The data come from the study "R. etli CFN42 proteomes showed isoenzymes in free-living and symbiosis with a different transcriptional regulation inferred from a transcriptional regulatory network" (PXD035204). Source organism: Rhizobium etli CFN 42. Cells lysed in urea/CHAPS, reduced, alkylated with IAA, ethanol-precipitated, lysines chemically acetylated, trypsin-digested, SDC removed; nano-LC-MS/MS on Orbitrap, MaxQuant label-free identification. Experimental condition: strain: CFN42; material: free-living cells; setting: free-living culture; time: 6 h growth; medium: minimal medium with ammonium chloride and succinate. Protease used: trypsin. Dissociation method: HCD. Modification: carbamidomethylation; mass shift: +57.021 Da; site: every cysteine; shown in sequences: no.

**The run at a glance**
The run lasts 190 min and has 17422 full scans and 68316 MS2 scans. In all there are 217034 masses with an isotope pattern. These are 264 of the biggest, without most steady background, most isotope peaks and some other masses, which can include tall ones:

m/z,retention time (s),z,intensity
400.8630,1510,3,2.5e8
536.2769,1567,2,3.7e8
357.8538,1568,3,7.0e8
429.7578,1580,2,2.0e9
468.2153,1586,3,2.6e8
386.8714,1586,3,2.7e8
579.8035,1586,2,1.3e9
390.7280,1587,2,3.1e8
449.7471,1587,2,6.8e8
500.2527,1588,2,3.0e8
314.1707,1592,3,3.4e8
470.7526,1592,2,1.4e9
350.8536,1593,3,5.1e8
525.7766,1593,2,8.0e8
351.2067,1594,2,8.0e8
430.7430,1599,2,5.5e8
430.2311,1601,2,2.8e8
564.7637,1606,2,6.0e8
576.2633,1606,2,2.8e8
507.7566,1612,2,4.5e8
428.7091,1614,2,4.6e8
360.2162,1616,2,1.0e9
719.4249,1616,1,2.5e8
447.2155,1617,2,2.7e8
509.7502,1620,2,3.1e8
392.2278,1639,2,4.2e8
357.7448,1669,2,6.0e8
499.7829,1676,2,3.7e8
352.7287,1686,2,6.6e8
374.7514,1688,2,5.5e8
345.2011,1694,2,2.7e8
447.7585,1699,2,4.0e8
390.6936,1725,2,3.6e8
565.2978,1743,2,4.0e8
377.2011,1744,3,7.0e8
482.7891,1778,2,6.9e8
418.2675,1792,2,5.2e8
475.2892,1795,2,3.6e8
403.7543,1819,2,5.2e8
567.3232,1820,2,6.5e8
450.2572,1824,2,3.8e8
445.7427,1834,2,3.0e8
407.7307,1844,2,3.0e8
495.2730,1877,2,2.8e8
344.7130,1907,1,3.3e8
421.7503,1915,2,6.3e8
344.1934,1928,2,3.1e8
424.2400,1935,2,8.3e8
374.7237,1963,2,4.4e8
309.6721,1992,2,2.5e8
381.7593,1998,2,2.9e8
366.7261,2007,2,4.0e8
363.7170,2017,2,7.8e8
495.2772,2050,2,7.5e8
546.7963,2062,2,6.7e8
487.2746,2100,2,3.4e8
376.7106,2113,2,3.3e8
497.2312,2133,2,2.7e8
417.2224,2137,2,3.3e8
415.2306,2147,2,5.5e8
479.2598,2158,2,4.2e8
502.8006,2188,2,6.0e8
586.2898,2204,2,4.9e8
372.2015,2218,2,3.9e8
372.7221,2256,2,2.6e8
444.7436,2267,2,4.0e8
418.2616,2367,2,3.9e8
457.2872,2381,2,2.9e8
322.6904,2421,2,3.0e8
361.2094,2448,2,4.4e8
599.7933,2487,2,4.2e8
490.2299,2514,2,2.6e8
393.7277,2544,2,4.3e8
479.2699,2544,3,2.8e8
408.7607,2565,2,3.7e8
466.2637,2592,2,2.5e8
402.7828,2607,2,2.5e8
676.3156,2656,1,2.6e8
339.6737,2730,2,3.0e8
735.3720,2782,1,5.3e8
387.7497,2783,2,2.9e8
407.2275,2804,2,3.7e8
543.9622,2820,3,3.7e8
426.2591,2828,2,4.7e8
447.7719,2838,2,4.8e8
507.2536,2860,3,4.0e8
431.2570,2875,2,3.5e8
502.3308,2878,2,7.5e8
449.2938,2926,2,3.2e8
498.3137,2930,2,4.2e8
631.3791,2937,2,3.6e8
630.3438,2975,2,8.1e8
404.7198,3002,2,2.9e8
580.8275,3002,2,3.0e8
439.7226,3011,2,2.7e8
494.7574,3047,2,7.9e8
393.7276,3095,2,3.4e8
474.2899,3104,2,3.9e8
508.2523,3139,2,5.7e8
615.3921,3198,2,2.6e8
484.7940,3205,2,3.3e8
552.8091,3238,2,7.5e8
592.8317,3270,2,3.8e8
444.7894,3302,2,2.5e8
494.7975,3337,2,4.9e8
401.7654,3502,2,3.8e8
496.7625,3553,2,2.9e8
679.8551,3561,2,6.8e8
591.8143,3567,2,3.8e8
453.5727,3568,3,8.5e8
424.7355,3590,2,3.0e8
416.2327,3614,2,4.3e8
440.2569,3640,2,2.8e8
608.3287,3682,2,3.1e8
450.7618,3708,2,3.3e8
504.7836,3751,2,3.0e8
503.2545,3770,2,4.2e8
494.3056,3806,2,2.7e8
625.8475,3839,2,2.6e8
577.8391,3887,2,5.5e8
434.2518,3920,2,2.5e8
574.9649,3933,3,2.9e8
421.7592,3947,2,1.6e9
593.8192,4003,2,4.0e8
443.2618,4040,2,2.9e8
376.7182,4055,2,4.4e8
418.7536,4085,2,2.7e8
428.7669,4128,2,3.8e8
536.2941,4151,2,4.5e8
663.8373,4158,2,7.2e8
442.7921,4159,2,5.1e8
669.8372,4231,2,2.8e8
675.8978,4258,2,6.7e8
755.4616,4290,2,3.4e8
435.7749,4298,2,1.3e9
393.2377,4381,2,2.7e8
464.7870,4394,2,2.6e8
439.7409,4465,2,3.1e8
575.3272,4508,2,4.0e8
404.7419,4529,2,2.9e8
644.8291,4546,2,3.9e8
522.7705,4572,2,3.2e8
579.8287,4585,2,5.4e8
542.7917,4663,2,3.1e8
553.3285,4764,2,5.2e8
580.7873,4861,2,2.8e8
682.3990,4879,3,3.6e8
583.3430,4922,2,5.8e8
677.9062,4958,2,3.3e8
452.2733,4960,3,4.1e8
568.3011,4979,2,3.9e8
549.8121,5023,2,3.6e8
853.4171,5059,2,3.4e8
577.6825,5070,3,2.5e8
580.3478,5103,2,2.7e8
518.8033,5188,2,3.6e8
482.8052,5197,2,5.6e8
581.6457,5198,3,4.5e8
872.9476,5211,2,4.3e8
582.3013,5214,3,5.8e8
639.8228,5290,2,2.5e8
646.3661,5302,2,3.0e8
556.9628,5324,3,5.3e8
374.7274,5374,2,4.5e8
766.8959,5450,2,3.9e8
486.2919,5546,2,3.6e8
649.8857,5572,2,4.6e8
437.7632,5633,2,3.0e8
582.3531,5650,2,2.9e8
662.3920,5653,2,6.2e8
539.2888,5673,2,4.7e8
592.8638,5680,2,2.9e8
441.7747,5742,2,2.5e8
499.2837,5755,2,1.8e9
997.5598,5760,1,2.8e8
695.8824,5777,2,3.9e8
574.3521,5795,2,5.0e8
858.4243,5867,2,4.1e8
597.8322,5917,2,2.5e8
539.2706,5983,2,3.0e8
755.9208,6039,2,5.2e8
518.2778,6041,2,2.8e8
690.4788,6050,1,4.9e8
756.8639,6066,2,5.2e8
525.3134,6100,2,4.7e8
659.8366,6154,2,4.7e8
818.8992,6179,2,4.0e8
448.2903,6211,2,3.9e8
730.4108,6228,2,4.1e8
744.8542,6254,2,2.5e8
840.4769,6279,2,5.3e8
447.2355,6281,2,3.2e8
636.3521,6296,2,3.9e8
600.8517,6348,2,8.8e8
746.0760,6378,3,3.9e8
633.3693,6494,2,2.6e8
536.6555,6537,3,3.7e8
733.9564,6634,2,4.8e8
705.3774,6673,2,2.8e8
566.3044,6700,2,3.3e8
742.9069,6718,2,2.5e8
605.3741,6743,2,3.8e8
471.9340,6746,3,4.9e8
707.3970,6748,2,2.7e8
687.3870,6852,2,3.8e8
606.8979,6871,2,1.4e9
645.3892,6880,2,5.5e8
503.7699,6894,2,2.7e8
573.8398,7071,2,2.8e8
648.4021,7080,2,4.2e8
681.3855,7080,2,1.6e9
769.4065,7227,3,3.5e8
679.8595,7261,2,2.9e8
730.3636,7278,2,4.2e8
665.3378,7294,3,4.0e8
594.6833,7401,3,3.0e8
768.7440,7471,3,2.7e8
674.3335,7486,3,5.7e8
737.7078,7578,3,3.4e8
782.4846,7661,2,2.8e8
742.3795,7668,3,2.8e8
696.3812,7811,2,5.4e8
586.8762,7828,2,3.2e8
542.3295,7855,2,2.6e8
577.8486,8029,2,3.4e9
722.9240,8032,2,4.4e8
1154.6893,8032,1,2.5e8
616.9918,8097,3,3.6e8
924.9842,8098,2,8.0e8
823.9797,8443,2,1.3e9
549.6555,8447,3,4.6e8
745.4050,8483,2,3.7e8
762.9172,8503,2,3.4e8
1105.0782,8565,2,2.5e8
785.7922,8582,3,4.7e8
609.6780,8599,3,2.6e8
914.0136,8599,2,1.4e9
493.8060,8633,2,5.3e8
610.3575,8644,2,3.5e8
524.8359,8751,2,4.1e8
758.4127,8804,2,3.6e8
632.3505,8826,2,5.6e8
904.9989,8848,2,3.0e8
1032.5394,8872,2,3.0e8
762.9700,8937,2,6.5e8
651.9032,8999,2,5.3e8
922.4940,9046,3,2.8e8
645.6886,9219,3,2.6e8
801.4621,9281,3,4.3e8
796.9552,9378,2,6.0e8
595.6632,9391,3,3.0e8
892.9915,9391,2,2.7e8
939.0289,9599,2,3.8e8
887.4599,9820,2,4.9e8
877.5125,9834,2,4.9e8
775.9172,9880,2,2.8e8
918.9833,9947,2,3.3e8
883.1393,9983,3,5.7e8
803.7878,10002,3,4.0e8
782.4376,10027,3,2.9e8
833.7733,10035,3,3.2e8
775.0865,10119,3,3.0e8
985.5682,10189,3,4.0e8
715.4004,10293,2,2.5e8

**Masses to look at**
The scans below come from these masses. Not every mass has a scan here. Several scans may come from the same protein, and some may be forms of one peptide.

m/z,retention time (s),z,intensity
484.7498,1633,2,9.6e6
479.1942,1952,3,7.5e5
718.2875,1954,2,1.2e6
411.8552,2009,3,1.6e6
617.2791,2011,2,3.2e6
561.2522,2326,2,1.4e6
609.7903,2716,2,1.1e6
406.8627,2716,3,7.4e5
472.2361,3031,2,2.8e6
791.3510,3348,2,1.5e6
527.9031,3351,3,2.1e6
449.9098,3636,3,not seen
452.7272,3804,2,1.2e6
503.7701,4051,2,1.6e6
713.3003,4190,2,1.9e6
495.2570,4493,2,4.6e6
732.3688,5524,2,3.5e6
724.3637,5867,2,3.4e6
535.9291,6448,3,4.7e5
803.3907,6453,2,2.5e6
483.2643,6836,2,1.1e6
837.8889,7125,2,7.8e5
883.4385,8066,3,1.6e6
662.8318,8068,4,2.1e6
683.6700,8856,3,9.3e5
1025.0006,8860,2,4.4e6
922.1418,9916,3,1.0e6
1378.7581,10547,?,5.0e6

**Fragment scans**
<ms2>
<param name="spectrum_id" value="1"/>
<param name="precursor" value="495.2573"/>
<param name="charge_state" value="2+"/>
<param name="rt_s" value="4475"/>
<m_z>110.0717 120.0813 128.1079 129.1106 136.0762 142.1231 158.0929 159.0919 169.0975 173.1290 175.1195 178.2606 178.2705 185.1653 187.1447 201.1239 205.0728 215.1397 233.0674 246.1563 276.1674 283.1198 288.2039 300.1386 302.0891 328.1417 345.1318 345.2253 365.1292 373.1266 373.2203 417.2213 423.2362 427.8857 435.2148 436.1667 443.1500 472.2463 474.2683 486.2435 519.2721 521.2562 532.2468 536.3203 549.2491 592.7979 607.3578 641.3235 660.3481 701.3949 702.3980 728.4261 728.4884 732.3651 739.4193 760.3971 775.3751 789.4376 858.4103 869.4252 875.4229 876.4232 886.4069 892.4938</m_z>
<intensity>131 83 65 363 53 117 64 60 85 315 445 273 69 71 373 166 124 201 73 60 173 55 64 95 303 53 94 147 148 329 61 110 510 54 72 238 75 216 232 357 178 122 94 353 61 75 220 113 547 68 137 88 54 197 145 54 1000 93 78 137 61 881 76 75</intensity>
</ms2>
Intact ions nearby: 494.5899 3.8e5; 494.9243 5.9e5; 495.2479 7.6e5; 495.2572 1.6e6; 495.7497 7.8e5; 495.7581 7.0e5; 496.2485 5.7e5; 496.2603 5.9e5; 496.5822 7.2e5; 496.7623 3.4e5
Fragment ions: y1 +R (175.1195) | y2 +A (246.1563) | y3 +V (345.2253) | y4 +E (474.2683) | y5 +W (660.3481) | y6 +D (775.3751) | y7 +T (876.4232) | b2 +IT (215.1397) | y1-NH3 (158.0929) | y7-H2O (858.4103) | a2 (187.1447) | immonium W (159.0919)
Putative IDs:
* ITDWEVAR (prob. 99%)
Protein: Glutamine synthetase protein (glnA3, Q2K682)

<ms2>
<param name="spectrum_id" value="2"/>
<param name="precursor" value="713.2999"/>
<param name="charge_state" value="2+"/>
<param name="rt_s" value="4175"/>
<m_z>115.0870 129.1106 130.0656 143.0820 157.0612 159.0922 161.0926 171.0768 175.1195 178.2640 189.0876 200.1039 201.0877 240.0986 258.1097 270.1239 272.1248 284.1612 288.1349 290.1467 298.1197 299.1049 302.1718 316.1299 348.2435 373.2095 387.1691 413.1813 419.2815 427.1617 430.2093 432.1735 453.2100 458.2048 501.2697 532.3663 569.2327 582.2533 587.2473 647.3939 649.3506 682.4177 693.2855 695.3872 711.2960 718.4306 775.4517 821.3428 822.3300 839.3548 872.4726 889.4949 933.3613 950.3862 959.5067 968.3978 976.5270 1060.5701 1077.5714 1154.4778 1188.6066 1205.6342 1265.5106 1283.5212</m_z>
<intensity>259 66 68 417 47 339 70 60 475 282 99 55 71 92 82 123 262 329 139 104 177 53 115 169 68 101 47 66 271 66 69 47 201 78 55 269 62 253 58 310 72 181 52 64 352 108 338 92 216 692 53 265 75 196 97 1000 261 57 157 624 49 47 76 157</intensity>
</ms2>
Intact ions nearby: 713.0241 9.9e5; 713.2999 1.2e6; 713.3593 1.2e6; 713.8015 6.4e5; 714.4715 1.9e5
Fragment ions: y1 +R (175.1195) | y2 +D (290.1467) | y3 +Y (453.2100) | y4 +E (582.2533) | y5 +E (711.2960) | y6 +Q (839.3548) | y7 +E (968.3978) | y8 +W (1154.4778) | y9 +E (1283.5212) | b2 +AA (143.0820) | b3 +E (272.1248) | b4 +W (458.2048) | b5 +E (587.2473) | y5-H2O (693.2855) | y6-H2O (821.3428) | y6-NH3 (822.3300) | y7-H2O (950.3862) | y9-H2O (1265.5106) | b5-H2O (569.2327) | a2 (115.0870) | a4 (430.2093) | int(AE) (201.0877) | int(EQ-H2O) (240.0986) | int(EQ) (258.1097) | int(EW-CO) (288.1349) | int(EW-H2O) (298.1197) | int(EW) (316.1299) | int(AEW) (387.1691) | immonium W (159.0922)
Putative IDs:
* AAEWEQEEYDR (prob. 99%)
Protein: Glutamine synthetase protein (glnA3, Q2K682)

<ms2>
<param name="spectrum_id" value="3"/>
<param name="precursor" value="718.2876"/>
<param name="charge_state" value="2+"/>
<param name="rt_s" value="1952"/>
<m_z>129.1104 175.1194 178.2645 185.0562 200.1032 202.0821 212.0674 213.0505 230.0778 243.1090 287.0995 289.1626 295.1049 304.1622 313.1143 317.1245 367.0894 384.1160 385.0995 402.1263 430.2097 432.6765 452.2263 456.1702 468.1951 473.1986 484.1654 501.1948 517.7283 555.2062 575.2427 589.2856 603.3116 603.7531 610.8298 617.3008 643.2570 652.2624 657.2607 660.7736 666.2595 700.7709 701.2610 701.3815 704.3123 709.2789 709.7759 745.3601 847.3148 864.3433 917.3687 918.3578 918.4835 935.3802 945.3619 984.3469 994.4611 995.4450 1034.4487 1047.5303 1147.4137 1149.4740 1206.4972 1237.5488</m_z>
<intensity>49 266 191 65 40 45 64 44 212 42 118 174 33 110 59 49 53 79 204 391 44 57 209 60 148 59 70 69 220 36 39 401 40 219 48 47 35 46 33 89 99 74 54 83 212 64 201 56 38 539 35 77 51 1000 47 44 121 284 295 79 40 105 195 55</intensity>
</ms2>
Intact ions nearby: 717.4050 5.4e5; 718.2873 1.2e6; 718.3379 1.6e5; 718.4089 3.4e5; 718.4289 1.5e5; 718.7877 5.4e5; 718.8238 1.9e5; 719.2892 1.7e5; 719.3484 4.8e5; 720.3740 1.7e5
Fragment ions: y1 +R (175.1194) | y2 +N (289.1626) | y3 +Y (452.2263) | y4 +H (589.2856) | y5 +D (704.3123) | y6 +C (864.3433) | y6 2+ (432.6765) | y7 +A (935.3802) | y7 2+ (468.1951) | y8 +V (1034.4487) | y8 2+ (517.7283) | y9 +D (1149.4740) | y9 2+ (575.2427) | y10 +G (1206.4972) | y10 2+ (603.7531) | y11 2+ +N (660.7736) | b2 +DN (230.0778) | b3 +G (287.0995) | b4 +D (402.1263) | b5 +V (501.1948) | b9 (984.3469) | b10 +Y (1147.4137) | y6-NH3 (847.3148) | y7-H2O (917.3687) | y7-NH3 (918.3578) | y11-NH3 2+ (652.2624) | b2-H2O (212.0674) | b2-NH3 (213.0505) | b4-H2O (384.1160) | b4-NH3 (385.0995) | b5-NH3 (484.1654) | b6-NH3 (555.2062) | a2 (202.0821) | a5 (473.1986) | precursor-H2O 2+ (709.2789) | precursor-NH3 2+ (709.7759)
Putative IDs:
* DNGDVACDHYNR (prob. 99%)
Protein: Beta-glucosidase (bglSch, Q2K441)

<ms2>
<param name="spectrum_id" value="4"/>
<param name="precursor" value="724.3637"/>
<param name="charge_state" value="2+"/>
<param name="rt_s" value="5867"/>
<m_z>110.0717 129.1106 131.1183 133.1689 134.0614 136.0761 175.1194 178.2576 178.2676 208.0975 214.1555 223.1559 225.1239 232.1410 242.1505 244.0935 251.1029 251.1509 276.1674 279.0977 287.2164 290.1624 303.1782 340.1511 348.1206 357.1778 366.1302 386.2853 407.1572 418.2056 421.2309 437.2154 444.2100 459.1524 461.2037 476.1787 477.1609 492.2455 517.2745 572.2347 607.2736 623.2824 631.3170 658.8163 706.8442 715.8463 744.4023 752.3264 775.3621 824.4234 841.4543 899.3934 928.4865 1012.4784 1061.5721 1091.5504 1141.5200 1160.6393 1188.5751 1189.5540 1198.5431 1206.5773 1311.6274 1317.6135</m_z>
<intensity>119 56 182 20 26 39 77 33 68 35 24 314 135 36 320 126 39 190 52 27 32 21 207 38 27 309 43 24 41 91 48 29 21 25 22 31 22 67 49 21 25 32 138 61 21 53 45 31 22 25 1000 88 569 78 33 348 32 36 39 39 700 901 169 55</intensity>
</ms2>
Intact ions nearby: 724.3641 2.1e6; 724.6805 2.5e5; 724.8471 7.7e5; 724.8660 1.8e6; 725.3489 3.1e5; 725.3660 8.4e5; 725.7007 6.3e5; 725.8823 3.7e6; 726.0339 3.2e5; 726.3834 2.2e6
Fragment ions: y1 +R (175.1194) | y2 +G (232.1410) | y3 +A (303.1782) | y4 +D (418.2056) | y5 +V (517.2745) | y6 +N (631.3170) | y7 +I (744.4023) | y8 +P (841.4543) | y8 2+ (421.2309) | y9 +S (928.4865) | y10 +Y (1091.5504) | y11 +D (1206.5773) | b2 +LQ (242.1505) | b3 +D (357.1778) | b5 +YS (607.2736) | y8-NH3 (824.4234) | y11-H2O (1188.5751) | y11-NH3 (1189.5540) | y12-NH3 (1317.6135) | y12-H2O 2+ (658.8163) | b2-NH3 (225.1239) | b3-NH3 (340.1511) | a2 (214.1555) | precursor-NH3 2+ (715.8463) | int(QD) (244.0935) | int(YS) (251.1029) | int(DY) (279.0977) | int(DYS-H2O) (348.1206) | int(DYS) (366.1302) | int(QDY) (407.1572) | immonium Y (136.0761)
Putative IDs:
* LQDYSPINVDAGR (prob. 99%)
Protein: Hydrolase protein (RHE_CH03134, Q2K5I6)

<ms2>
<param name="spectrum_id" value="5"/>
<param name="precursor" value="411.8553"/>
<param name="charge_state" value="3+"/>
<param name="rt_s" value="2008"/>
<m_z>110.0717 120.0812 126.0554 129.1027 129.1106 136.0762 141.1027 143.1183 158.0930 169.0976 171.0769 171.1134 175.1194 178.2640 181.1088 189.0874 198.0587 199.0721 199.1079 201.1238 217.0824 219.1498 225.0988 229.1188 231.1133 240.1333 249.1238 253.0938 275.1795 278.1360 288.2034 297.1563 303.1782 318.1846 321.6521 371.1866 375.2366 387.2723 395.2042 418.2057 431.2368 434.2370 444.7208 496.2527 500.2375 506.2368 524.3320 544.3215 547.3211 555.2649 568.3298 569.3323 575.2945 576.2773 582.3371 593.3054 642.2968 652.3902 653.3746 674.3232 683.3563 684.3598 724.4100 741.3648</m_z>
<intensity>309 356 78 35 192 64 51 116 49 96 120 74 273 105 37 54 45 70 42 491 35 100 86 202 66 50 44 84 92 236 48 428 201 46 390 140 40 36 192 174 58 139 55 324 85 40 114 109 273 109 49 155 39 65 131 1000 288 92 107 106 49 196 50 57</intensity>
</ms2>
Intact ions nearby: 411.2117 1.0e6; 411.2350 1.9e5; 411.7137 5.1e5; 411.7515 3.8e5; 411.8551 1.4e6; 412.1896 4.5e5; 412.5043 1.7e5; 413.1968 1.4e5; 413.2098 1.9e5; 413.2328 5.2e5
Fragment ions: y1 +R (175.1194) | y3 +GA (303.1782) | y4 +D (418.2057) | y5 +H (555.2649) | y5 2+ (278.1360) | y6 +S (642.2968) | y6 2+ (321.6521) | y7 +V (741.3648) | y7 2+ (371.1866) | y8 2+ +F (444.7208) | b2 +ES (217.0824) | y1-NH3 (158.0930) | y9-H2O 2+ (500.2375) | b2-H2O (199.0721) | a2 (189.0874) | immonium H (110.0717) | immonium F (120.0812)
Putative IDs:
* ESEFVSHDGAR (prob. 99%)
Protein: Hydrolase protein (RHE_CH03134, Q2K5I6)

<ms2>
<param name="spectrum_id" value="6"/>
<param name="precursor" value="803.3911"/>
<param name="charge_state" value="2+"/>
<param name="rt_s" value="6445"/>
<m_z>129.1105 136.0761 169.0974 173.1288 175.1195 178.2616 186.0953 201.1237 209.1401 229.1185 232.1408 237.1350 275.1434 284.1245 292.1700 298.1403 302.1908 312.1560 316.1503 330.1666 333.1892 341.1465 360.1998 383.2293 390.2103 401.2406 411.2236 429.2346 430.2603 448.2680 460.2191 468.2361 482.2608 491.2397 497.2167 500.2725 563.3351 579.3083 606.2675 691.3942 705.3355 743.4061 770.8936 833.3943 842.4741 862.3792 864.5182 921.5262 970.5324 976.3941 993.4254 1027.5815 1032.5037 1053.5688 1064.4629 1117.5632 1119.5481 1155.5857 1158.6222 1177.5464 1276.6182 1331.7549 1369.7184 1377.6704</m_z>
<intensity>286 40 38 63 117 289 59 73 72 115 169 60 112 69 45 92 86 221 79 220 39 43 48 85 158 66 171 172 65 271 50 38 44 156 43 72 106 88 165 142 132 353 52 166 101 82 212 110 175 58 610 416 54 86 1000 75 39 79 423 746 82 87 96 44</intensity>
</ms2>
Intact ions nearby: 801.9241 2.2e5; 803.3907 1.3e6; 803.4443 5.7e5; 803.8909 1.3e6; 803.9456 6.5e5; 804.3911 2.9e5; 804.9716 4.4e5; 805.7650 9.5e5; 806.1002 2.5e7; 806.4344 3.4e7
Fragment ions: y1 +R (175.1195) | y2 +G (232.1408) | y3 +Q (360.1998) | y4 +M (491.2397) | y5 +D (606.2675) | y6 +V (705.3355) | y7 +Q (833.3943) | y8 +C (993.4254) | y8 2+ (497.2167) | y9 +A (1064.4629) | y10 +L (1177.5464) | y11 +V (1276.6182) | y12 +T (1377.6704) | b2 +ID (229.1185) | b3 +T (330.1666) | b4 +V (429.2346) | y8-NH3 (976.3941) | b3-H2O (312.1560) | b4-H2O (411.2236) | a2 (201.1237) | a4 (401.2406) | int(DTV-H2O) (298.1403) | int(DTV) (316.1503)
Putative IDs:
* IDTVLACQVDMQGR (prob. 99%)
Protein: Glutamine synthetase protein (glnA3, Q2K682)

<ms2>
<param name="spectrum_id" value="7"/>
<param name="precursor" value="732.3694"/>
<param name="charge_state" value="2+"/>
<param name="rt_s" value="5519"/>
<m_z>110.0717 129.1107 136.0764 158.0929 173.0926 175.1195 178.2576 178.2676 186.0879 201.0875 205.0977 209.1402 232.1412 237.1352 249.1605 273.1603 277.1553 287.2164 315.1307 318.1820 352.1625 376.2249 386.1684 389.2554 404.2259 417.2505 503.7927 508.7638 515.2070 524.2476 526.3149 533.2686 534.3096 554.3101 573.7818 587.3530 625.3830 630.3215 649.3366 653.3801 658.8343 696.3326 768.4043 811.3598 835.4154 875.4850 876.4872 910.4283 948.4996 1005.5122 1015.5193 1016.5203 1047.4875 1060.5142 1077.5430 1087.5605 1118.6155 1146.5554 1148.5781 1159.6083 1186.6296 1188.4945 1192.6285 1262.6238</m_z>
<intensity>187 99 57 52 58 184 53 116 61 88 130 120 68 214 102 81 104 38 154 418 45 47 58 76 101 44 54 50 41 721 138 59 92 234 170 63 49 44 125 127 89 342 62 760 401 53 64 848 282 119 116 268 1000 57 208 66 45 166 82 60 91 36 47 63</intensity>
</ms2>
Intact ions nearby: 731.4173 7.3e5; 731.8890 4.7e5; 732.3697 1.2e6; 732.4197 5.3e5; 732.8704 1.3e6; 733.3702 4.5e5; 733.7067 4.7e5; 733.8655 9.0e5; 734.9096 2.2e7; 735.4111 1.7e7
Fragment ions: y1 +R (175.1195) | y3 +TQ (404.2259) | y4 +E (533.2686) | y5 +Y (696.3326) | y6 +D (811.3598) | y7 +V (910.4283) | y8 +H (1047.4875) | y8 2+ (524.2476) | y9 +V (1146.5554) | y9 2+ (573.7818) | y10 2+ +L (630.3215) | y11 2+ +G (658.8343) | b2 +FG (205.0977) | b3 +L (318.1820) | b4 +V (417.2505) | b5 +H (554.3101) | b6 +V (653.3801) | b7 +D (768.4043) | b9 +YE (1060.5142) | y1-NH3 (158.0929) | a4 (389.2554) | a5 (526.3149) | a6 (625.3830) | int(VH-CO) (209.1402) | int(VH) (237.1352) | int(HVD) (352.1625) | immonium H (110.0717) | immonium Y (136.0764)
Putative IDs:
* FGLVHVDYETQR (prob. 99%)
Protein: Beta-glucosidase (bglSch, Q2K441)

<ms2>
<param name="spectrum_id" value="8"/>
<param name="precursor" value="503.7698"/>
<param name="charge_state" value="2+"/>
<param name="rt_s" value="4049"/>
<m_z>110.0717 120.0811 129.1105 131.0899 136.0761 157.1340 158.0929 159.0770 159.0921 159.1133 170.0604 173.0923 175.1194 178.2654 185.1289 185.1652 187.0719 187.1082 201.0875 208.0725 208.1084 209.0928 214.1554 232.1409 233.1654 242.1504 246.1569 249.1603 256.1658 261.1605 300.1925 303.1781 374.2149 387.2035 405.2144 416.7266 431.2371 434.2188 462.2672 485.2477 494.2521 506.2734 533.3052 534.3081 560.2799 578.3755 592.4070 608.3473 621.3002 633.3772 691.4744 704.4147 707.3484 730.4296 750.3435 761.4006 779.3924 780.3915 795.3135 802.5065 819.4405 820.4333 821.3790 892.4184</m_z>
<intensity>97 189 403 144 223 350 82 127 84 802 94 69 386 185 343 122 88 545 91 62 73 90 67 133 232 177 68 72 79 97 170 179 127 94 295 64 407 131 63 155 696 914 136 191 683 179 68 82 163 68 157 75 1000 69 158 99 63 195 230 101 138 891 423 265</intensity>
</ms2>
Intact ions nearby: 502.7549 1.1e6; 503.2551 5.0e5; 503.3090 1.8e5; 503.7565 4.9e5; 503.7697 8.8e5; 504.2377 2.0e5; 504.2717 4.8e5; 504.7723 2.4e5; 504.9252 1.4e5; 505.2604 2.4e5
Fragment ions: y1 +R (175.1194) | y2 +A (246.1569) | y3 +Q (374.2149) | y4 +G (431.2371) | y5 +E (560.2799) | y6 +F (707.3484) | y7 +L (820.4333) | b2 +SV (187.1082) | b3 +L (300.1925) | y1-NH3 (158.0929) | a2 (159.1133) | immonium F (120.0811)
Putative IDs:
* SVLFEGQAR (prob. 99%)
Protein: AAA domain-containing protein (RHE_CH01580, Q2K9V4)

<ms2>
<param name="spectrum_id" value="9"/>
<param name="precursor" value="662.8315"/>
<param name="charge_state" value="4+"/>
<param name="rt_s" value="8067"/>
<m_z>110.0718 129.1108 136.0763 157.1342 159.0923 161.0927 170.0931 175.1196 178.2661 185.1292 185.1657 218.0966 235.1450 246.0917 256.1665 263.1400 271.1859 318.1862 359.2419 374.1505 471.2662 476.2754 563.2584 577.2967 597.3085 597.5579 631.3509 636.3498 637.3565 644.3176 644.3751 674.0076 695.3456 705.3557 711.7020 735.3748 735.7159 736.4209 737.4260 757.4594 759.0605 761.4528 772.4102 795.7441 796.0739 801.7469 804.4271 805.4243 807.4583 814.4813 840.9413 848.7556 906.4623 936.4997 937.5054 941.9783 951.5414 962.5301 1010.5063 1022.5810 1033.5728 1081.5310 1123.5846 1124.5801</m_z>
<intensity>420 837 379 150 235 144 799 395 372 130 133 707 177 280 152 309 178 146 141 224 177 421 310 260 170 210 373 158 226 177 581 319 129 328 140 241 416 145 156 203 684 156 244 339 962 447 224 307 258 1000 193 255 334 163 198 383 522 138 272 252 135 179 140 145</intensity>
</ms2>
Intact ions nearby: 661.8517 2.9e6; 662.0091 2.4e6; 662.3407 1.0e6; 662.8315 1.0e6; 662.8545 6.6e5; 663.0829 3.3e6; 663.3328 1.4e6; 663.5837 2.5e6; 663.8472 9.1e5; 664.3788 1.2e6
Fragment ions: y1 +R (175.1196) | y3 +AI (359.2419) | y6 +GVE (644.3751) | y7 +L (757.4594) | y8 +G (814.4813) | y9 +H (951.5414) | y9 2+ (476.2754) | y10 +A (1022.5810) | y14 2+ (772.4102) | y15 2+ +H (840.9413) | y16 2+ +M (906.4623) | y17 2+ +A (941.9783) | y18 2+ +H (1010.5063) | y18 3+ (674.0076) | y19 3+ +L (711.7020) | y20 3+ +A (735.3748) | y21 3+ +A (759.0605) | y22 3+ +Q (801.7469) | b2 +NM (246.0917) | b3 +Q (374.1505) | a2 (218.0966) | int(AL-CO) (157.1342) | int(AL) (185.1292) | int(AAL) (256.1665) | immonium H (110.0718) | immonium Y (136.0763) | y20 3+ M+1 (735.7159)
Putative IDs:
* NMQAALHAMHYMNLAHGLGVEAIR (prob. 99%)
Protein: Beta-glucosidase (bglSch, Q2K441)

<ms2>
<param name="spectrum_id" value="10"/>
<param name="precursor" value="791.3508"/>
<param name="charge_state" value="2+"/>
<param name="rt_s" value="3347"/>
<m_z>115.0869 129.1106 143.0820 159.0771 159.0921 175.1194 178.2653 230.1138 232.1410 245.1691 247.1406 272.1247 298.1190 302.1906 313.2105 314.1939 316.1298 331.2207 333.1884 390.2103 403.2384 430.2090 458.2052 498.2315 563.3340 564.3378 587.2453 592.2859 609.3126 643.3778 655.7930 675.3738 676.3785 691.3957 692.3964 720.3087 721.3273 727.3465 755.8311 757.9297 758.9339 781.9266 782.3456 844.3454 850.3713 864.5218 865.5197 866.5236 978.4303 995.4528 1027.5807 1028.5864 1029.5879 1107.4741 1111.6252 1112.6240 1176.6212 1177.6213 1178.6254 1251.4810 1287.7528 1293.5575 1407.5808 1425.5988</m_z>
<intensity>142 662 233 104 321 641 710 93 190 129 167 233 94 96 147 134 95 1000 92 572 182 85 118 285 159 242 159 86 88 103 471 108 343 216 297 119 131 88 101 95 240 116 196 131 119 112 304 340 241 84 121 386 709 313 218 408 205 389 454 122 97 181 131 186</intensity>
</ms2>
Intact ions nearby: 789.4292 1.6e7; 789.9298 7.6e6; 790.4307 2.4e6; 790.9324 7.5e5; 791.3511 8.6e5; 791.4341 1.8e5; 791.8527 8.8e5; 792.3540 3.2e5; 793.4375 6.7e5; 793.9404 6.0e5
Relative to scan 2, this peptide measures about 156.10 Da heavier. Recurring here: that scan's b2, b3, b4, b5 and y1. Shifted by that mass: scan 2's y3 to 609.3126 (y4 here), y6 to 995.4528 (y7 here).
Fragment ions: y1 +R (175.1194) | y2 +R (331.2207) | y4 +YD (609.3126) | y7 +QEE (995.4528) | y7 2+ (498.2315) | y9 2+ +WE (655.7930) | y10 2+ +E (720.3087) | y11 2+ +A (755.8311) | b2 +AA (143.0820) | b3 +E (272.1247) | b4 +W (458.2052) | b5 +E (587.2453) | b7 +QE (844.3454) | b10 +EYD (1251.4810) | b11 +R (1407.5808) | y2-H2O (313.2105) | y2-NH3 (314.1939) | y4-NH3 (592.2859) | y5-NH3 (721.3273) | y6-NH3 (850.3713) | y7-NH3 (978.4303) | y8-NH3 (1107.4741) | y9-NH3 (1293.5575) | a2 (115.0869) | a4 (430.2090) | precursor-H2O 2+ (782.3456) | immonium W (159.0921)
Putative IDs:
* AAEWEQEEYDRR (prob. 99%)
Protein: Glutamine synthetase protein (glnA3, Q2K682)

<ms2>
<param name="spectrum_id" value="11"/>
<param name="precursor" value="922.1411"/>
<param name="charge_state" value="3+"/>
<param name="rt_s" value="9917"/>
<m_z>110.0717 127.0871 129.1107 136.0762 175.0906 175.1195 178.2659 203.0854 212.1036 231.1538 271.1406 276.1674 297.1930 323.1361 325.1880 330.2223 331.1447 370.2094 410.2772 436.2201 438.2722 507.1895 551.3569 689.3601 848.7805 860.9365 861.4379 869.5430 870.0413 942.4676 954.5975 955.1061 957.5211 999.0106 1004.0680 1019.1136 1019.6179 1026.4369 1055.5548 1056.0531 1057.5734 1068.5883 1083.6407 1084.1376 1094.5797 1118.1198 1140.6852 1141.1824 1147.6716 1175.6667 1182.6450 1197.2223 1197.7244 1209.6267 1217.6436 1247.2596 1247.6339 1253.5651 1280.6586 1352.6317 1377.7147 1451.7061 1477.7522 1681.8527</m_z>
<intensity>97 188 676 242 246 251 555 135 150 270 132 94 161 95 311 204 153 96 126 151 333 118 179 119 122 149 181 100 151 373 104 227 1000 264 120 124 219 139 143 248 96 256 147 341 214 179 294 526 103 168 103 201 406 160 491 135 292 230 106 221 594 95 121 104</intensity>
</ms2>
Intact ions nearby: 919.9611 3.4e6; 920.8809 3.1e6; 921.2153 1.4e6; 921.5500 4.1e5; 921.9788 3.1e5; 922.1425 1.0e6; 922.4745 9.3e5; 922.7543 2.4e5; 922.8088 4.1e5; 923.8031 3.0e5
Fragment ions: y1 +R (175.1195) | y8 (957.5211) | y9 +H (1094.5797) | y10 +W (1280.6586) | y11 +P (1377.7147) | y11 2+ (689.3601) | y14 2+ +TNQ (860.9365) | y15 2+ +Y (942.4676) | y16 2+ +I (999.0106) | y17 2+ +L (1055.5548) | y21 2+ (1217.6436) | b2 +AM (203.0854) | b3 +Q (331.1447) | a2 (175.0906) | int(PGG) (212.1036) | int(PGGL) (325.1880) | int(PGGLL) (438.2722) | int(PGGLLI) (551.3569) | immonium H (110.0717) | immonium Y (136.0762) | y14 2+ M+1 (861.4379) | y17 2+ M+1 (1056.0531)
Putative IDs:
* AMQPGGLLIYTNQPWHPQLEMIAR (prob. 90%)
Protein: Hydrolase protein (RHE_CH03134, Q2K5I6)

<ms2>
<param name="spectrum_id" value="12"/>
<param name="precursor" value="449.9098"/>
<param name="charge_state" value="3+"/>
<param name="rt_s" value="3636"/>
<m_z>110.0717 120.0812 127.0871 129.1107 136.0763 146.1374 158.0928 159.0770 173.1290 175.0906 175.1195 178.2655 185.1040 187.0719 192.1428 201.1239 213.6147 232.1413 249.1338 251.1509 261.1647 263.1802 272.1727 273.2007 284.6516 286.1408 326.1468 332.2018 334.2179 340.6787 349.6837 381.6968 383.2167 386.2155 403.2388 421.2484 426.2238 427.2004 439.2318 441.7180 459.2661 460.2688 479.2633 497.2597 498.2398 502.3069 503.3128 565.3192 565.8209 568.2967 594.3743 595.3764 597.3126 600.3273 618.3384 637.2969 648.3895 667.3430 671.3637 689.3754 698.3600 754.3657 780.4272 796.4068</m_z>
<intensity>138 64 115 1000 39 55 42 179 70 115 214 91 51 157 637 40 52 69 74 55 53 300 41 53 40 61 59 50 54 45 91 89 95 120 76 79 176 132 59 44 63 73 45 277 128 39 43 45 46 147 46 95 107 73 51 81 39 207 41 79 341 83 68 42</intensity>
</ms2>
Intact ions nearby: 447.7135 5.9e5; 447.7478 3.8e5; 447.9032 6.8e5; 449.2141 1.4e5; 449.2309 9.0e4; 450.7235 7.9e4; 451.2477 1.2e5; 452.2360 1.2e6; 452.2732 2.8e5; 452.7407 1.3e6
Fragment ions: y1 +R (175.1195) | y2 +G (232.1413) | y3 2+ +H (185.1040) | y4 +G (426.2238) | y4 2+ (213.6147) | y5 +A (497.2597) | y5 2+ (249.1338) | y6 +A (568.2967) | y6 2+ (284.6516) | y8 +DI (796.4068) | b3 +STH (326.1468) | b4 +L (439.2318) | b6 +LD (667.3430) | b7 +I (780.4272) | y1-NH3 (158.0928) | int(HLLD) (479.2633) | immonium H (110.0717)
Putative IDs:
* STHLLDIAAGHGR (prob. 99%)
Protein: Hydrolase protein (RHE_CH03134, Q2K5I6)

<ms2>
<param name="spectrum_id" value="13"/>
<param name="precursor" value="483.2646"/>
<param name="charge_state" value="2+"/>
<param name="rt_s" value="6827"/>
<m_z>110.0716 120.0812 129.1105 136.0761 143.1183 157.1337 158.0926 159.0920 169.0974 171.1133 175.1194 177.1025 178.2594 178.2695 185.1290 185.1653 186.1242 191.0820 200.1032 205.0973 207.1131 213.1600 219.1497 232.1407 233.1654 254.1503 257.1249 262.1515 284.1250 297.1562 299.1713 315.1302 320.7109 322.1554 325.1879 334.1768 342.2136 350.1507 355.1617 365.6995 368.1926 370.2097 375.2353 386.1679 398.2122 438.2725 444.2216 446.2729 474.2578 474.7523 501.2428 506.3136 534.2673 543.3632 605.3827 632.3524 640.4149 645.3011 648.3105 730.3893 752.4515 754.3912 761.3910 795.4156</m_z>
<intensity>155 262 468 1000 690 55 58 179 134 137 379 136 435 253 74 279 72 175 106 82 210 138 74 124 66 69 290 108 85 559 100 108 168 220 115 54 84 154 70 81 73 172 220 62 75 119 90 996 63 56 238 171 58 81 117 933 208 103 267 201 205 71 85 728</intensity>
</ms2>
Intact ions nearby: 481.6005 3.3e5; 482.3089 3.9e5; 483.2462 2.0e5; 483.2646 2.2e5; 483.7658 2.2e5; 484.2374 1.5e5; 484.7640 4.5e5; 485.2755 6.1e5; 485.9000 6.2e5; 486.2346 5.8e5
Fragment ions: y1 +R (175.1194) | y2 +S (262.1515) | y3 +L (375.2353) | y4 +A (446.2729) | y5 +W (632.3524) | y6 +Y (795.4156) | y6 2+ (398.2122) | b2 +GI (171.1133) | b3 +Y (334.1768) | y1-NH3 (158.0926) | a2 (143.1183) | precursor-H2O 2+ (474.2578) | precursor-NH3 2+ (474.7523) | int(AL-CO) (157.1337) | int(AL) (185.1290) | int(YW-CO) (322.1554) | int(YW) (350.1507) | immonium Y (136.0761) | immonium W (159.0920)
Putative IDs:
* GIYWALSR (prob. 99%)
Protein: Hydrolase protein (RHE_CH03134, Q2K5I6)

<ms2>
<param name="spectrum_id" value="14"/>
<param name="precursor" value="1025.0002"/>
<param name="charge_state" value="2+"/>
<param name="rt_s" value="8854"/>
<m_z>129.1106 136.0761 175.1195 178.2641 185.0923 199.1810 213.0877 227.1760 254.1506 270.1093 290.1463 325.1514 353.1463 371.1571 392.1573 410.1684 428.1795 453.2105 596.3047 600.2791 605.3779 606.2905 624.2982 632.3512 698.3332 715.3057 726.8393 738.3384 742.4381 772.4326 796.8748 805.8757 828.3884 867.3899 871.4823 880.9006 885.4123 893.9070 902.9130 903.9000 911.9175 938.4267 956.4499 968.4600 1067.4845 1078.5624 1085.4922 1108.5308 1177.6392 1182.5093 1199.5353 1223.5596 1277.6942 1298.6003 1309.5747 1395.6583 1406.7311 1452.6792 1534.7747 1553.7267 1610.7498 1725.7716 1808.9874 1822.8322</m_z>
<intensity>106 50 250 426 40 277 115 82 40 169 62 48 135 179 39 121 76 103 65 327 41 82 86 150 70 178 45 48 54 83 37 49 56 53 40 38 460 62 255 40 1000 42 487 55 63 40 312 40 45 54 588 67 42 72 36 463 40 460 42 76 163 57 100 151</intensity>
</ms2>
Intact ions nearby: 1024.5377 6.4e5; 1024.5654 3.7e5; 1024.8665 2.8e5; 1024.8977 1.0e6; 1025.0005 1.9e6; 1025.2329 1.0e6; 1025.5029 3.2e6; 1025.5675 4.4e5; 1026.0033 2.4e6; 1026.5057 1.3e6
Fragment ions: y1 +R (175.1195) | y2 +D (290.1463) | y3 +Y (453.2105) | y4 +F (600.2791) | y5 +D (715.3057) | y6 +L (828.3884) | y7 +G (885.4123) | y8 +A (956.4499) | y9 +E (1085.4922) | y10 +N (1199.5353) | y11 +V (1298.6003) | y12 +P (1395.6583) | y12 2+ (698.3332) | y13 +G (1452.6792) | y13 2+ (726.8393) | y14 +T (1553.7267) | y15 +G (1610.7498) | y15 2+ (805.8757) | y16 +D (1725.7716) | y17 +P (1822.8322) | y17 2+ (911.9175) | y18 2+ +I (968.4600) | b2 +II (227.1760) | y9-H2O (1067.4845) | y10-NH3 (1182.5093) | y15-H2O 2+ (796.8748) | y17-H2O 2+ (902.9130) | a2 (199.1810) | int(PD-CO) (185.0923) | int(PD) (213.0877) | int(GPV) (254.1506) | int(PDG) (270.1093) | int(PDGT) (371.1571) | int(PDGTG) (428.1795) | immonium Y (136.0761)
Putative IDs:
* IIPDGTGPVNEAGLDFYDR (prob. 99%)
Protein: Beta-glucosidase (bglSch, Q2K441)

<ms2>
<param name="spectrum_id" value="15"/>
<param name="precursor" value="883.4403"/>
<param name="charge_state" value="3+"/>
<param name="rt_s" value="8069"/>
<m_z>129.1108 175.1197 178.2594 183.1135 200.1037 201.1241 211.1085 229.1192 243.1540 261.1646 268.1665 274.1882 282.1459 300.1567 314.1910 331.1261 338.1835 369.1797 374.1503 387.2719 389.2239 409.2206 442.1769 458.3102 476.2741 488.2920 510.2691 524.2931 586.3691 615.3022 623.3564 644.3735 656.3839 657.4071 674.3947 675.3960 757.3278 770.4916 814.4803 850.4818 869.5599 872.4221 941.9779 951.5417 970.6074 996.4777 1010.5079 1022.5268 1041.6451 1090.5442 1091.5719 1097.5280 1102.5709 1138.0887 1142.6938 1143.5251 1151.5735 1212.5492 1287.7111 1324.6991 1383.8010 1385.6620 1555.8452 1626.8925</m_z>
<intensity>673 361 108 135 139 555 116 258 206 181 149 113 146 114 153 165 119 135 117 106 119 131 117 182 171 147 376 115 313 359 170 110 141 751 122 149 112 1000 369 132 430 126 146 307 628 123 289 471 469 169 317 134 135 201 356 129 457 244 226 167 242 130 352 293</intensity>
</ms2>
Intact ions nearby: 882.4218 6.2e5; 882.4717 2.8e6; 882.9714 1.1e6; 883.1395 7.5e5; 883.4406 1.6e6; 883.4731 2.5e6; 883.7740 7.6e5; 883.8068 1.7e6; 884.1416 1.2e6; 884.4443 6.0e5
Same neutral mass as scan 9, in a different charge state and at about the same time. Shared peaks include that scan's b3, y1, y6, y8, y9, y9 2+, y17 2+ and y18 2+.
Fragment ions: y1 +R (175.1197) | y6 (644.3735) | y8 +GL (814.4803) | y9 +H (951.5417) | y9 2+ (476.2741) | y17 2+ (941.9779) | y18 2+ +H (1010.5079) | y20 2+ +AL (1102.5709) | y21 2+ +A (1138.0887) | b3 +NMQ (374.1503) | b13 2+ (757.3278)
Putative IDs:
* NMQAALHAMHYMNLAHGLGVEAIR (prob. 90%)
Protein: Beta-glucosidase (bglSch, Q2K441)

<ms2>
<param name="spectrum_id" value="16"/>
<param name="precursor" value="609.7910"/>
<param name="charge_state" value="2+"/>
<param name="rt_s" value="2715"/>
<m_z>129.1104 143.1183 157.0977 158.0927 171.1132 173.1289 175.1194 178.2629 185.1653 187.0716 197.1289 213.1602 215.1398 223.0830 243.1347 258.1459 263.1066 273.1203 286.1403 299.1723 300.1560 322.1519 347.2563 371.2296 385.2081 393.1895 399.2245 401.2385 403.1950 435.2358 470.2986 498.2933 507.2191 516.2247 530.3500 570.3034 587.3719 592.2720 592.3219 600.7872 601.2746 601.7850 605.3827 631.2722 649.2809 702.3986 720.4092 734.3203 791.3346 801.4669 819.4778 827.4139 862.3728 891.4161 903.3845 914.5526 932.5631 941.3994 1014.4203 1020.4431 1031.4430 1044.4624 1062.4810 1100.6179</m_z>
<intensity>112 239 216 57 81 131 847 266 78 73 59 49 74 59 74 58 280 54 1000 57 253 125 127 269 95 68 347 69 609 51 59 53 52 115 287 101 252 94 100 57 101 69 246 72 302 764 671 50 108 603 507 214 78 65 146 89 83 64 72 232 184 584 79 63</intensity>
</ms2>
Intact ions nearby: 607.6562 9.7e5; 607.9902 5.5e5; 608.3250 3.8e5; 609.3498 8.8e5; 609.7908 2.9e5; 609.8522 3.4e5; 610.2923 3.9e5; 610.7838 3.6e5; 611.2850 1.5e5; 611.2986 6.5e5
Fragment ions: y1 +R (175.1194) | y5 (649.2809) | y6 2+ +R (403.1950) | b2 +GI (171.1132) | b3 +Q (299.1723) | b5 +DR (570.3034) | b9 (1044.4624) | y1-NH3 (158.0927) | y2-NH3 (273.1203) | y5-H2O (631.2722) | y7-NH3 (903.3845) | y8-NH3 (1031.4430) | y8-NH3 2+ (516.2247) | a2 (143.1183) | precursor-H2O 2+ (600.7872) | precursor-NH3 2+ (601.2746)
Putative IDs:
* GIQDRPMMDR (prob. 99%)
Protein: Hypothetical conserved protein (RHE_CH04059, Q2K2Y3)

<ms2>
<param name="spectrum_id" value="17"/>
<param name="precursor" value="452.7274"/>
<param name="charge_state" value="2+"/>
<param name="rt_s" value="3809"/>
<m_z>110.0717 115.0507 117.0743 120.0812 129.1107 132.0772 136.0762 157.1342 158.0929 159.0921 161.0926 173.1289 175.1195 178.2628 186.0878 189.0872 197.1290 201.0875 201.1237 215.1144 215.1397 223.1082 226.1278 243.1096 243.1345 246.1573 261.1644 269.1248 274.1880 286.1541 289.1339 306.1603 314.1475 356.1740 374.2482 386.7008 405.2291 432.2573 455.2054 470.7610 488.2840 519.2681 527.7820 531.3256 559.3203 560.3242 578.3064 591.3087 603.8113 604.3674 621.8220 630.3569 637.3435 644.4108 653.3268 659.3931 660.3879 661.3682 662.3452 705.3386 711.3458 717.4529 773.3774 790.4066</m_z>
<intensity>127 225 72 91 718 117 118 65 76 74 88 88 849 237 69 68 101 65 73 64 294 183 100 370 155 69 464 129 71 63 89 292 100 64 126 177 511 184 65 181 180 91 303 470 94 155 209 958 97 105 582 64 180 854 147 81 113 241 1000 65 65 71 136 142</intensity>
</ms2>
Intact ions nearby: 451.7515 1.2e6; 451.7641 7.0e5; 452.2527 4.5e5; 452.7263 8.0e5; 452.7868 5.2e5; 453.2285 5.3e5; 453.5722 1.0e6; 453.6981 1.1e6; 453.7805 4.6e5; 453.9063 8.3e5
Fragment ions: y1 +R (175.1195) | y2 +M (306.1603) | y3 +V (405.2291) | y4 +W (591.3087) | y5 +A (662.3452) | y6 +Q (790.4066) | b2 +GG (115.0507) | b3 +Q (243.1096) | b4 +A (314.1475) | y1-NH3 (158.0929) | y2-NH3 (289.1339) | y6-NH3 (773.3774) | a3 (215.1144) | a4 (286.1541) | immonium W (159.0921)
Putative IDs:
* GGQAWVMR (prob. 99%)
Protein: Hydrolase protein (RHE_CH03134, Q2K5I6)

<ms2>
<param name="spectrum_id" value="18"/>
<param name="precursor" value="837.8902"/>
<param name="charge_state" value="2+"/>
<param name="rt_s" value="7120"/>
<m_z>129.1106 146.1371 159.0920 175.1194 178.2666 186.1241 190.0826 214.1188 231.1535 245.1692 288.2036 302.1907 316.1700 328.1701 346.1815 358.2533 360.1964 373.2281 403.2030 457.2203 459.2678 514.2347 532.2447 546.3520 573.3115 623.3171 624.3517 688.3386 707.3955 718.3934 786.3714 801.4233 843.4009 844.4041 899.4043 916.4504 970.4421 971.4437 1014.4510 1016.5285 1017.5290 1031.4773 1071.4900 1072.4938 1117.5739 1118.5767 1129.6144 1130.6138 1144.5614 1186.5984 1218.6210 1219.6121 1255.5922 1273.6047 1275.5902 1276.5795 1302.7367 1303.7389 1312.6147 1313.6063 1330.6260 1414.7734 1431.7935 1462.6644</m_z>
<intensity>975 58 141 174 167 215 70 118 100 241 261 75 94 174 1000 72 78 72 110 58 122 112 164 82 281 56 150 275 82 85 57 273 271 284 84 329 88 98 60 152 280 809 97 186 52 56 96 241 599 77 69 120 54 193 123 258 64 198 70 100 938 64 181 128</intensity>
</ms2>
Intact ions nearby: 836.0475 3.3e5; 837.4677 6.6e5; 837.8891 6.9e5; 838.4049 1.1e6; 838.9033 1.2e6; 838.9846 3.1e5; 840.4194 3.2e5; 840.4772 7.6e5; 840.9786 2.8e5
Fragment ions: y1 +R (175.1194) | y6 (624.3517) | y8 +CD (899.4043) | y9 +A (970.4421) | y10 +T (1071.4900) | y12 +GF (1275.5902) | b2 +NV (214.1188) | b4 +WG (457.2203) | a2 (186.1241) | immonium W (159.0920) | y9 M+1 (971.4437)
Putative IDs:
* NVWGFTACDGPPPTR (prob. 90%)
Protein: Hypothetical conserved protein (RHE_CH04059, Q2K2Y3)

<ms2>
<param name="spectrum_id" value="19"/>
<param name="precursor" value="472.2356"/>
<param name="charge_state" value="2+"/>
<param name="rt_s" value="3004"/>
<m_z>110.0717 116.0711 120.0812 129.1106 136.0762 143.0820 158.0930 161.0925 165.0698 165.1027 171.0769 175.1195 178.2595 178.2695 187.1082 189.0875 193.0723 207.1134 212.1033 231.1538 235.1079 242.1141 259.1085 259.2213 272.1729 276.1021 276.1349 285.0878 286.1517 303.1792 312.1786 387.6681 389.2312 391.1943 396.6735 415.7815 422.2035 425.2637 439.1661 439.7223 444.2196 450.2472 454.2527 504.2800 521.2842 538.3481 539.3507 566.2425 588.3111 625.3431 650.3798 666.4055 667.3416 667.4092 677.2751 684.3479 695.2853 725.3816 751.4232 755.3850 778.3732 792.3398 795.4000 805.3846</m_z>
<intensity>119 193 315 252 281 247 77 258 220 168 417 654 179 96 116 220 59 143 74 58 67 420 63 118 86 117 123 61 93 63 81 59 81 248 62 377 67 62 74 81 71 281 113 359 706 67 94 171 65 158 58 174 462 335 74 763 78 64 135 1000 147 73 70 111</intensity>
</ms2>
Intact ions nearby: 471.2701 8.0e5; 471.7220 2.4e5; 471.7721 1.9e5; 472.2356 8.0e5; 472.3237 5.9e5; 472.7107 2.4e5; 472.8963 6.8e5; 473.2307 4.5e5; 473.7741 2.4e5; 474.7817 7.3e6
Fragment ions: y1 +R (175.1195) | y2 +Q (303.1792) | y3 +F (450.2472) | y4 +A (521.2842) | y5 +Y (684.3479) | y6 +A (755.3850) | b2 +ST (189.0875) | y1-NH3 (158.0930) | y2-NH3 (286.1517) | b2-H2O (171.0769) | b3-H2O (242.1141) | a2 (161.0925) | int(AY-CO) (207.1134) | int(AY) (235.1079) | int(FQ) (276.1349) | immonium F (120.0812) | immonium Y (136.0762)
Putative IDs:
* STAYAFQR (prob. 99%)
Protein: Beta-glucosidase (bglSch, Q2K441)
Another precursor seems to contribute: M[Oxidation]QYLTDR, 2+, precursor 471.72. Ions: b2 (276.1021) | y3 (391.1943) | b3 (439.1661) | y4 (504.2800) | y5 (667.3416) | y6 (795.4000)

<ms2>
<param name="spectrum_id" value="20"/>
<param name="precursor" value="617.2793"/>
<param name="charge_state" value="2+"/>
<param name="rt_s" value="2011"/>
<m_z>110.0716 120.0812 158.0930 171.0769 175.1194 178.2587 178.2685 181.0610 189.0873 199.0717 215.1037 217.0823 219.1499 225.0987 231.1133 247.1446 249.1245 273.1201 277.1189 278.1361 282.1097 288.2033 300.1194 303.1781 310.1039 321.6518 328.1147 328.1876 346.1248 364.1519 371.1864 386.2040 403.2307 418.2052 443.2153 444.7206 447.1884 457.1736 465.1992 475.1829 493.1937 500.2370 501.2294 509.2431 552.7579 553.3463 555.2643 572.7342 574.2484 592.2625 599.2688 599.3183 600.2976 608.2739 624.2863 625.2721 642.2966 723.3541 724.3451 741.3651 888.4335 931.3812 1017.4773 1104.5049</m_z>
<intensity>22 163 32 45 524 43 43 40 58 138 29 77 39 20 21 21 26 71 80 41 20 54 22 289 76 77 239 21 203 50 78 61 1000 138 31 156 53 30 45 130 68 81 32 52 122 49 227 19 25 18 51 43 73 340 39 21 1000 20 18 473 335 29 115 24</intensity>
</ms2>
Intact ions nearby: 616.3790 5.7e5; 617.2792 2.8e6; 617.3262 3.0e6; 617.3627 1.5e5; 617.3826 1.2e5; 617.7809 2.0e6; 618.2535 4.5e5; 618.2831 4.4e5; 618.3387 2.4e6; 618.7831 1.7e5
Same neutral mass as scan 5, at another charge and at about the same time. The peaks in common include that scan's y4, y5, y5 2+, y6, y6 2+, y7, y7 2+ and y8 2+.
Fragment ions: y1 +R (175.1194) | y3 +GA (303.1781) | y4 +D (418.2052) | y5 +H (555.2643) | y5 2+ (278.1361) | y6 +S (642.2966) | y6 2+ (321.6518) | y7 +V (741.3651) | y7 2+ (371.1864) | y8 +F (888.4335) | y8 2+ (444.7206) | y9 +E (1017.4773) | y9 2+ (509.2431) | y10 +S (1104.5049) | y10 2+ (552.7579) | b2 +ES (217.0823) | b3 +E (346.1248) | b4 +F (493.1937) | b5 +V (592.2625) | b8 +SHD (931.3812) | y1-NH3 (158.0930) | y6-H2O (624.2863) | y6-NH3 (625.2721) | y7-H2O (723.3541) | y7-NH3 (724.3451) | y9-H2O 2+ (500.2370) | b2-H2O (199.0717) | b3-H2O (328.1147) | b4-H2O (475.1829) | b5-H2O (574.2484) | a2 (189.0873) | a4 (465.1992) | precursor-H2O 2+ (608.2739) | int(FV-CO) (219.1499) | int(SH) (225.0987) | int(FV) (247.1446) | int(EF-CO) (249.1245) | int(EF) (277.1189) | int(SEF) (364.1519) | immonium H (110.0716) | immonium F (120.0812)
Putative IDs:
* ESEFVSHDGAR (prob. 99%)
Protein: Hydrolase protein (RHE_CH03134, Q2K5I6)

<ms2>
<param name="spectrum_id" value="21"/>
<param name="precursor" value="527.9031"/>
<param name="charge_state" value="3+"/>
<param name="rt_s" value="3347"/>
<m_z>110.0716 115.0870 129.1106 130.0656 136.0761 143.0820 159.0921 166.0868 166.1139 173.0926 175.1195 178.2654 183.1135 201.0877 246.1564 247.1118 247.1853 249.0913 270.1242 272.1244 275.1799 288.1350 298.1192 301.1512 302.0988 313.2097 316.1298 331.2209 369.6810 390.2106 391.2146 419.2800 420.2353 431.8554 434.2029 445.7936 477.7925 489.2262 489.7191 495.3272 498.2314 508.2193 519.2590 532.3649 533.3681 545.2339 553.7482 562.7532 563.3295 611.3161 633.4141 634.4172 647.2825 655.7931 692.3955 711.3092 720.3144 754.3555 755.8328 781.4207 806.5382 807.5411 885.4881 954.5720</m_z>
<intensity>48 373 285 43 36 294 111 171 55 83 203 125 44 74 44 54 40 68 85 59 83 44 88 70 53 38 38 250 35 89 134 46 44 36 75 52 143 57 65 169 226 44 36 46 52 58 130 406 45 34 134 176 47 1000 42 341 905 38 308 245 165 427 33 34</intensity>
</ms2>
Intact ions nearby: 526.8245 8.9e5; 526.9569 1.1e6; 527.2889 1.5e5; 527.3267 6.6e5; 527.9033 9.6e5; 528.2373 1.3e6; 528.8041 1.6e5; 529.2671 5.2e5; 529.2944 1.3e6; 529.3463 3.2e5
Same neutral mass as scan 10, at another charge and at about the same time. Shared peaks include that scan's b2, b3, y1, y2, y7 2+, y9 2+, y10 2+ and y11 2+.
Fragment ions: y1 +R (175.1195) | y2 +R (331.2209) | y2 2+ (166.1139) | y5 2+ +EYD (369.6810) | y6 2+ +E (434.2029) | y7 2+ +Q (498.2314) | y8 2+ +E (562.7532) | y9 2+ +W (655.7931) | y10 2+ +E (720.3144) | y11 2+ +A (755.8328) | b2 +AA (143.0820) | b3 +E (272.1244) | y2-H2O (313.2097) | y7-H2O 2+ (489.2262) | y7-NH3 2+ (489.7191) | y8-H2O 2+ (553.7482) | y9-NH3 2+ (647.2825) | y10-H2O 2+ (711.3092) | a2 (115.0870) | int(AE-CO) (173.0926) | int(AE) (201.0877) | int(EW-CO) (288.1350) | int(EW-H2O) (298.1192) | int(EW) (316.1298) | immonium Y (136.0761) | immonium W (159.0921)
Putative IDs:
* AAEWEQEEYDRR (prob. 99%)
Protein: Glutamine synthetase protein (glnA3, Q2K682)

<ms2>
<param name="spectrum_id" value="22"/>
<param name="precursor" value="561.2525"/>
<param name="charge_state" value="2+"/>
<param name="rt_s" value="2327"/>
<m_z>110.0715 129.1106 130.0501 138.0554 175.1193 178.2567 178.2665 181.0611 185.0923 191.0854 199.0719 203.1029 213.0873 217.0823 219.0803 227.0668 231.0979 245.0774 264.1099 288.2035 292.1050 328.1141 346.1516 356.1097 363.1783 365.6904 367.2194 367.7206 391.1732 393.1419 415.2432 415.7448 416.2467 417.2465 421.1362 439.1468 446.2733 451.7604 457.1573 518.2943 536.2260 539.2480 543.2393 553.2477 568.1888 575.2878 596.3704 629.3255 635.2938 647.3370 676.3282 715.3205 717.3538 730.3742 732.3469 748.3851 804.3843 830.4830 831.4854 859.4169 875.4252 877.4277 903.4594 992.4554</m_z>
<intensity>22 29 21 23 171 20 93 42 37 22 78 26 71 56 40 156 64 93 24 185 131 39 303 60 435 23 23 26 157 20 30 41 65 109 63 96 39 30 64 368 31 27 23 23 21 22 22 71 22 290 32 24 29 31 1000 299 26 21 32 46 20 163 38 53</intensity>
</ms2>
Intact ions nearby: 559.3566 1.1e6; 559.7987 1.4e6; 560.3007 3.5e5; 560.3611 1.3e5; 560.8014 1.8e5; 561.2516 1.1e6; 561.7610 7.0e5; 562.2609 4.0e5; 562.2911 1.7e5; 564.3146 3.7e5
Fragment ions: y1 +R (175.1193) | y2 +I (288.2035) | y3 +E (417.2465) | y4 +T (518.2943) | y5 +E (647.3370) | y6 +T (748.3851) | y7 +E (877.4277) | y8 +D (992.4554) | b2 +ED (245.0774) | y5-H2O (629.3255) | y6-H2O (730.3742) | y6-H2O 2+ (365.6904) | y7-H2O (859.4169) | b2-H2O (227.0668) | b3-H2O (356.1097) | b4-H2O (457.1573) | a2 (217.0823)
Putative IDs:
* EDETETEIR (prob. 99%)
Protein: Hypothetical conserved protein (RHE_CH04059, Q2K2Y3)

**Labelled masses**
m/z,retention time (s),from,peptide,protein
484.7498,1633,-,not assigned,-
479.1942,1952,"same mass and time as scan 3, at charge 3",DNGDVACDHYNR,bglSch
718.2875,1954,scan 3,DNGDVACDHYNR,bglSch
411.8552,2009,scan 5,ESEFVSHDGAR,Hydrolase protein (Q2K5I6)
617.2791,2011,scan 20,ESEFVSHDGAR,Hydrolase protein (Q2K5I6)
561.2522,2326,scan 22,EDETETEIR,Hypothetical conserved protein (Q2K2Y3)
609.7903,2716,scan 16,GIQDRPMMDR,Hypothetical conserved protein (Q2K2Y3)
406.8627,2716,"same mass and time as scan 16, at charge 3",GIQDRPMMDR,Hypothetical conserved protein (Q2K2Y3)
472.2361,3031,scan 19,STAYAFQR,bglSch
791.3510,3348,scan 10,AAEWEQEEYDRR,glnA3
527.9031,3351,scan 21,AAEWEQEEYDRR,glnA3
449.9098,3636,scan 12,STHLLDIAAGHGR,Hydrolase protein (Q2K5I6)
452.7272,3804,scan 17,GGQAWVMR,Hydrolase protein (Q2K5I6)
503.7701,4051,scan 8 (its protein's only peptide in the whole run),SVLFEGQAR,AAA domain-containing protein (Q2K9V4) (rests on one peptide)
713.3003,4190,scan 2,AAEWEQEEYDR,glnA3
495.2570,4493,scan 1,ITDWEVAR,glnA3
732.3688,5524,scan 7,FGLVHVDYETQR,bglSch
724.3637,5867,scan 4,LQDYSPINVDAGR,Hydrolase protein (Q2K5I6)
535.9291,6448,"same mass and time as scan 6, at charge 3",IDTVLACQVDMQGR,glnA3
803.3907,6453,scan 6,IDTVLACQVDMQGR,glnA3
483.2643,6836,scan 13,GIYWALSR,Hydrolase protein (Q2K5I6)
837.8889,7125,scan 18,NVWGFTACDGPPPTR,Hypothetical conserved protein (Q2K2Y3)
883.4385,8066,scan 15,NMQAALHAMHYMNLAHGLGVEAIR,bglSch
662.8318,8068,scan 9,NMQAALHAMHYMNLAHGLGVEAIR,bglSch
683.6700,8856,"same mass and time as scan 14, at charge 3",IIPDGTGPVNEAGLDFYDR,bglSch
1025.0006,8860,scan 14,IIPDGTGPVNEAGLDFYDR,bglSch
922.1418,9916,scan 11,AMQPGGLLIYTNQPWHPQLEMIAR,Hydrolase protein (Q2K5I6)
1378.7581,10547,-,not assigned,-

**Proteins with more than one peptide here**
- Scans 1, 2, 6, 10 and 21: 4 peptides of Glutamine synthetase protein (glnA3, Q2K682). These scans cover residues 19-32 and 431-450 of its 455 residues.
- Scans 3, 7, 9, 14, 15 and 19: 5 peptides of Beta-glucosidase (bglSch, Q2K441). These scans cover residues 54-65, 90-108, 143-150, 191-214 and 421-432 of its 457 residues.
- Scans 4, 5, 11, 12, 13, 17 and 20: 6 peptides of Hydrolase protein (RHE_CH03134, Q2K5I6). These scans cover residues 19-29, 329-336, 418-430, 448-460, 520-543 and 550-557 of its 594 residues.
- Scans 16, 18 and 22: 3 peptides of Hypothetical conserved protein (RHE_CH04059, Q2K2Y3). These scans cover residues 139-147, 247-256 and 288-302 of its 443 residues.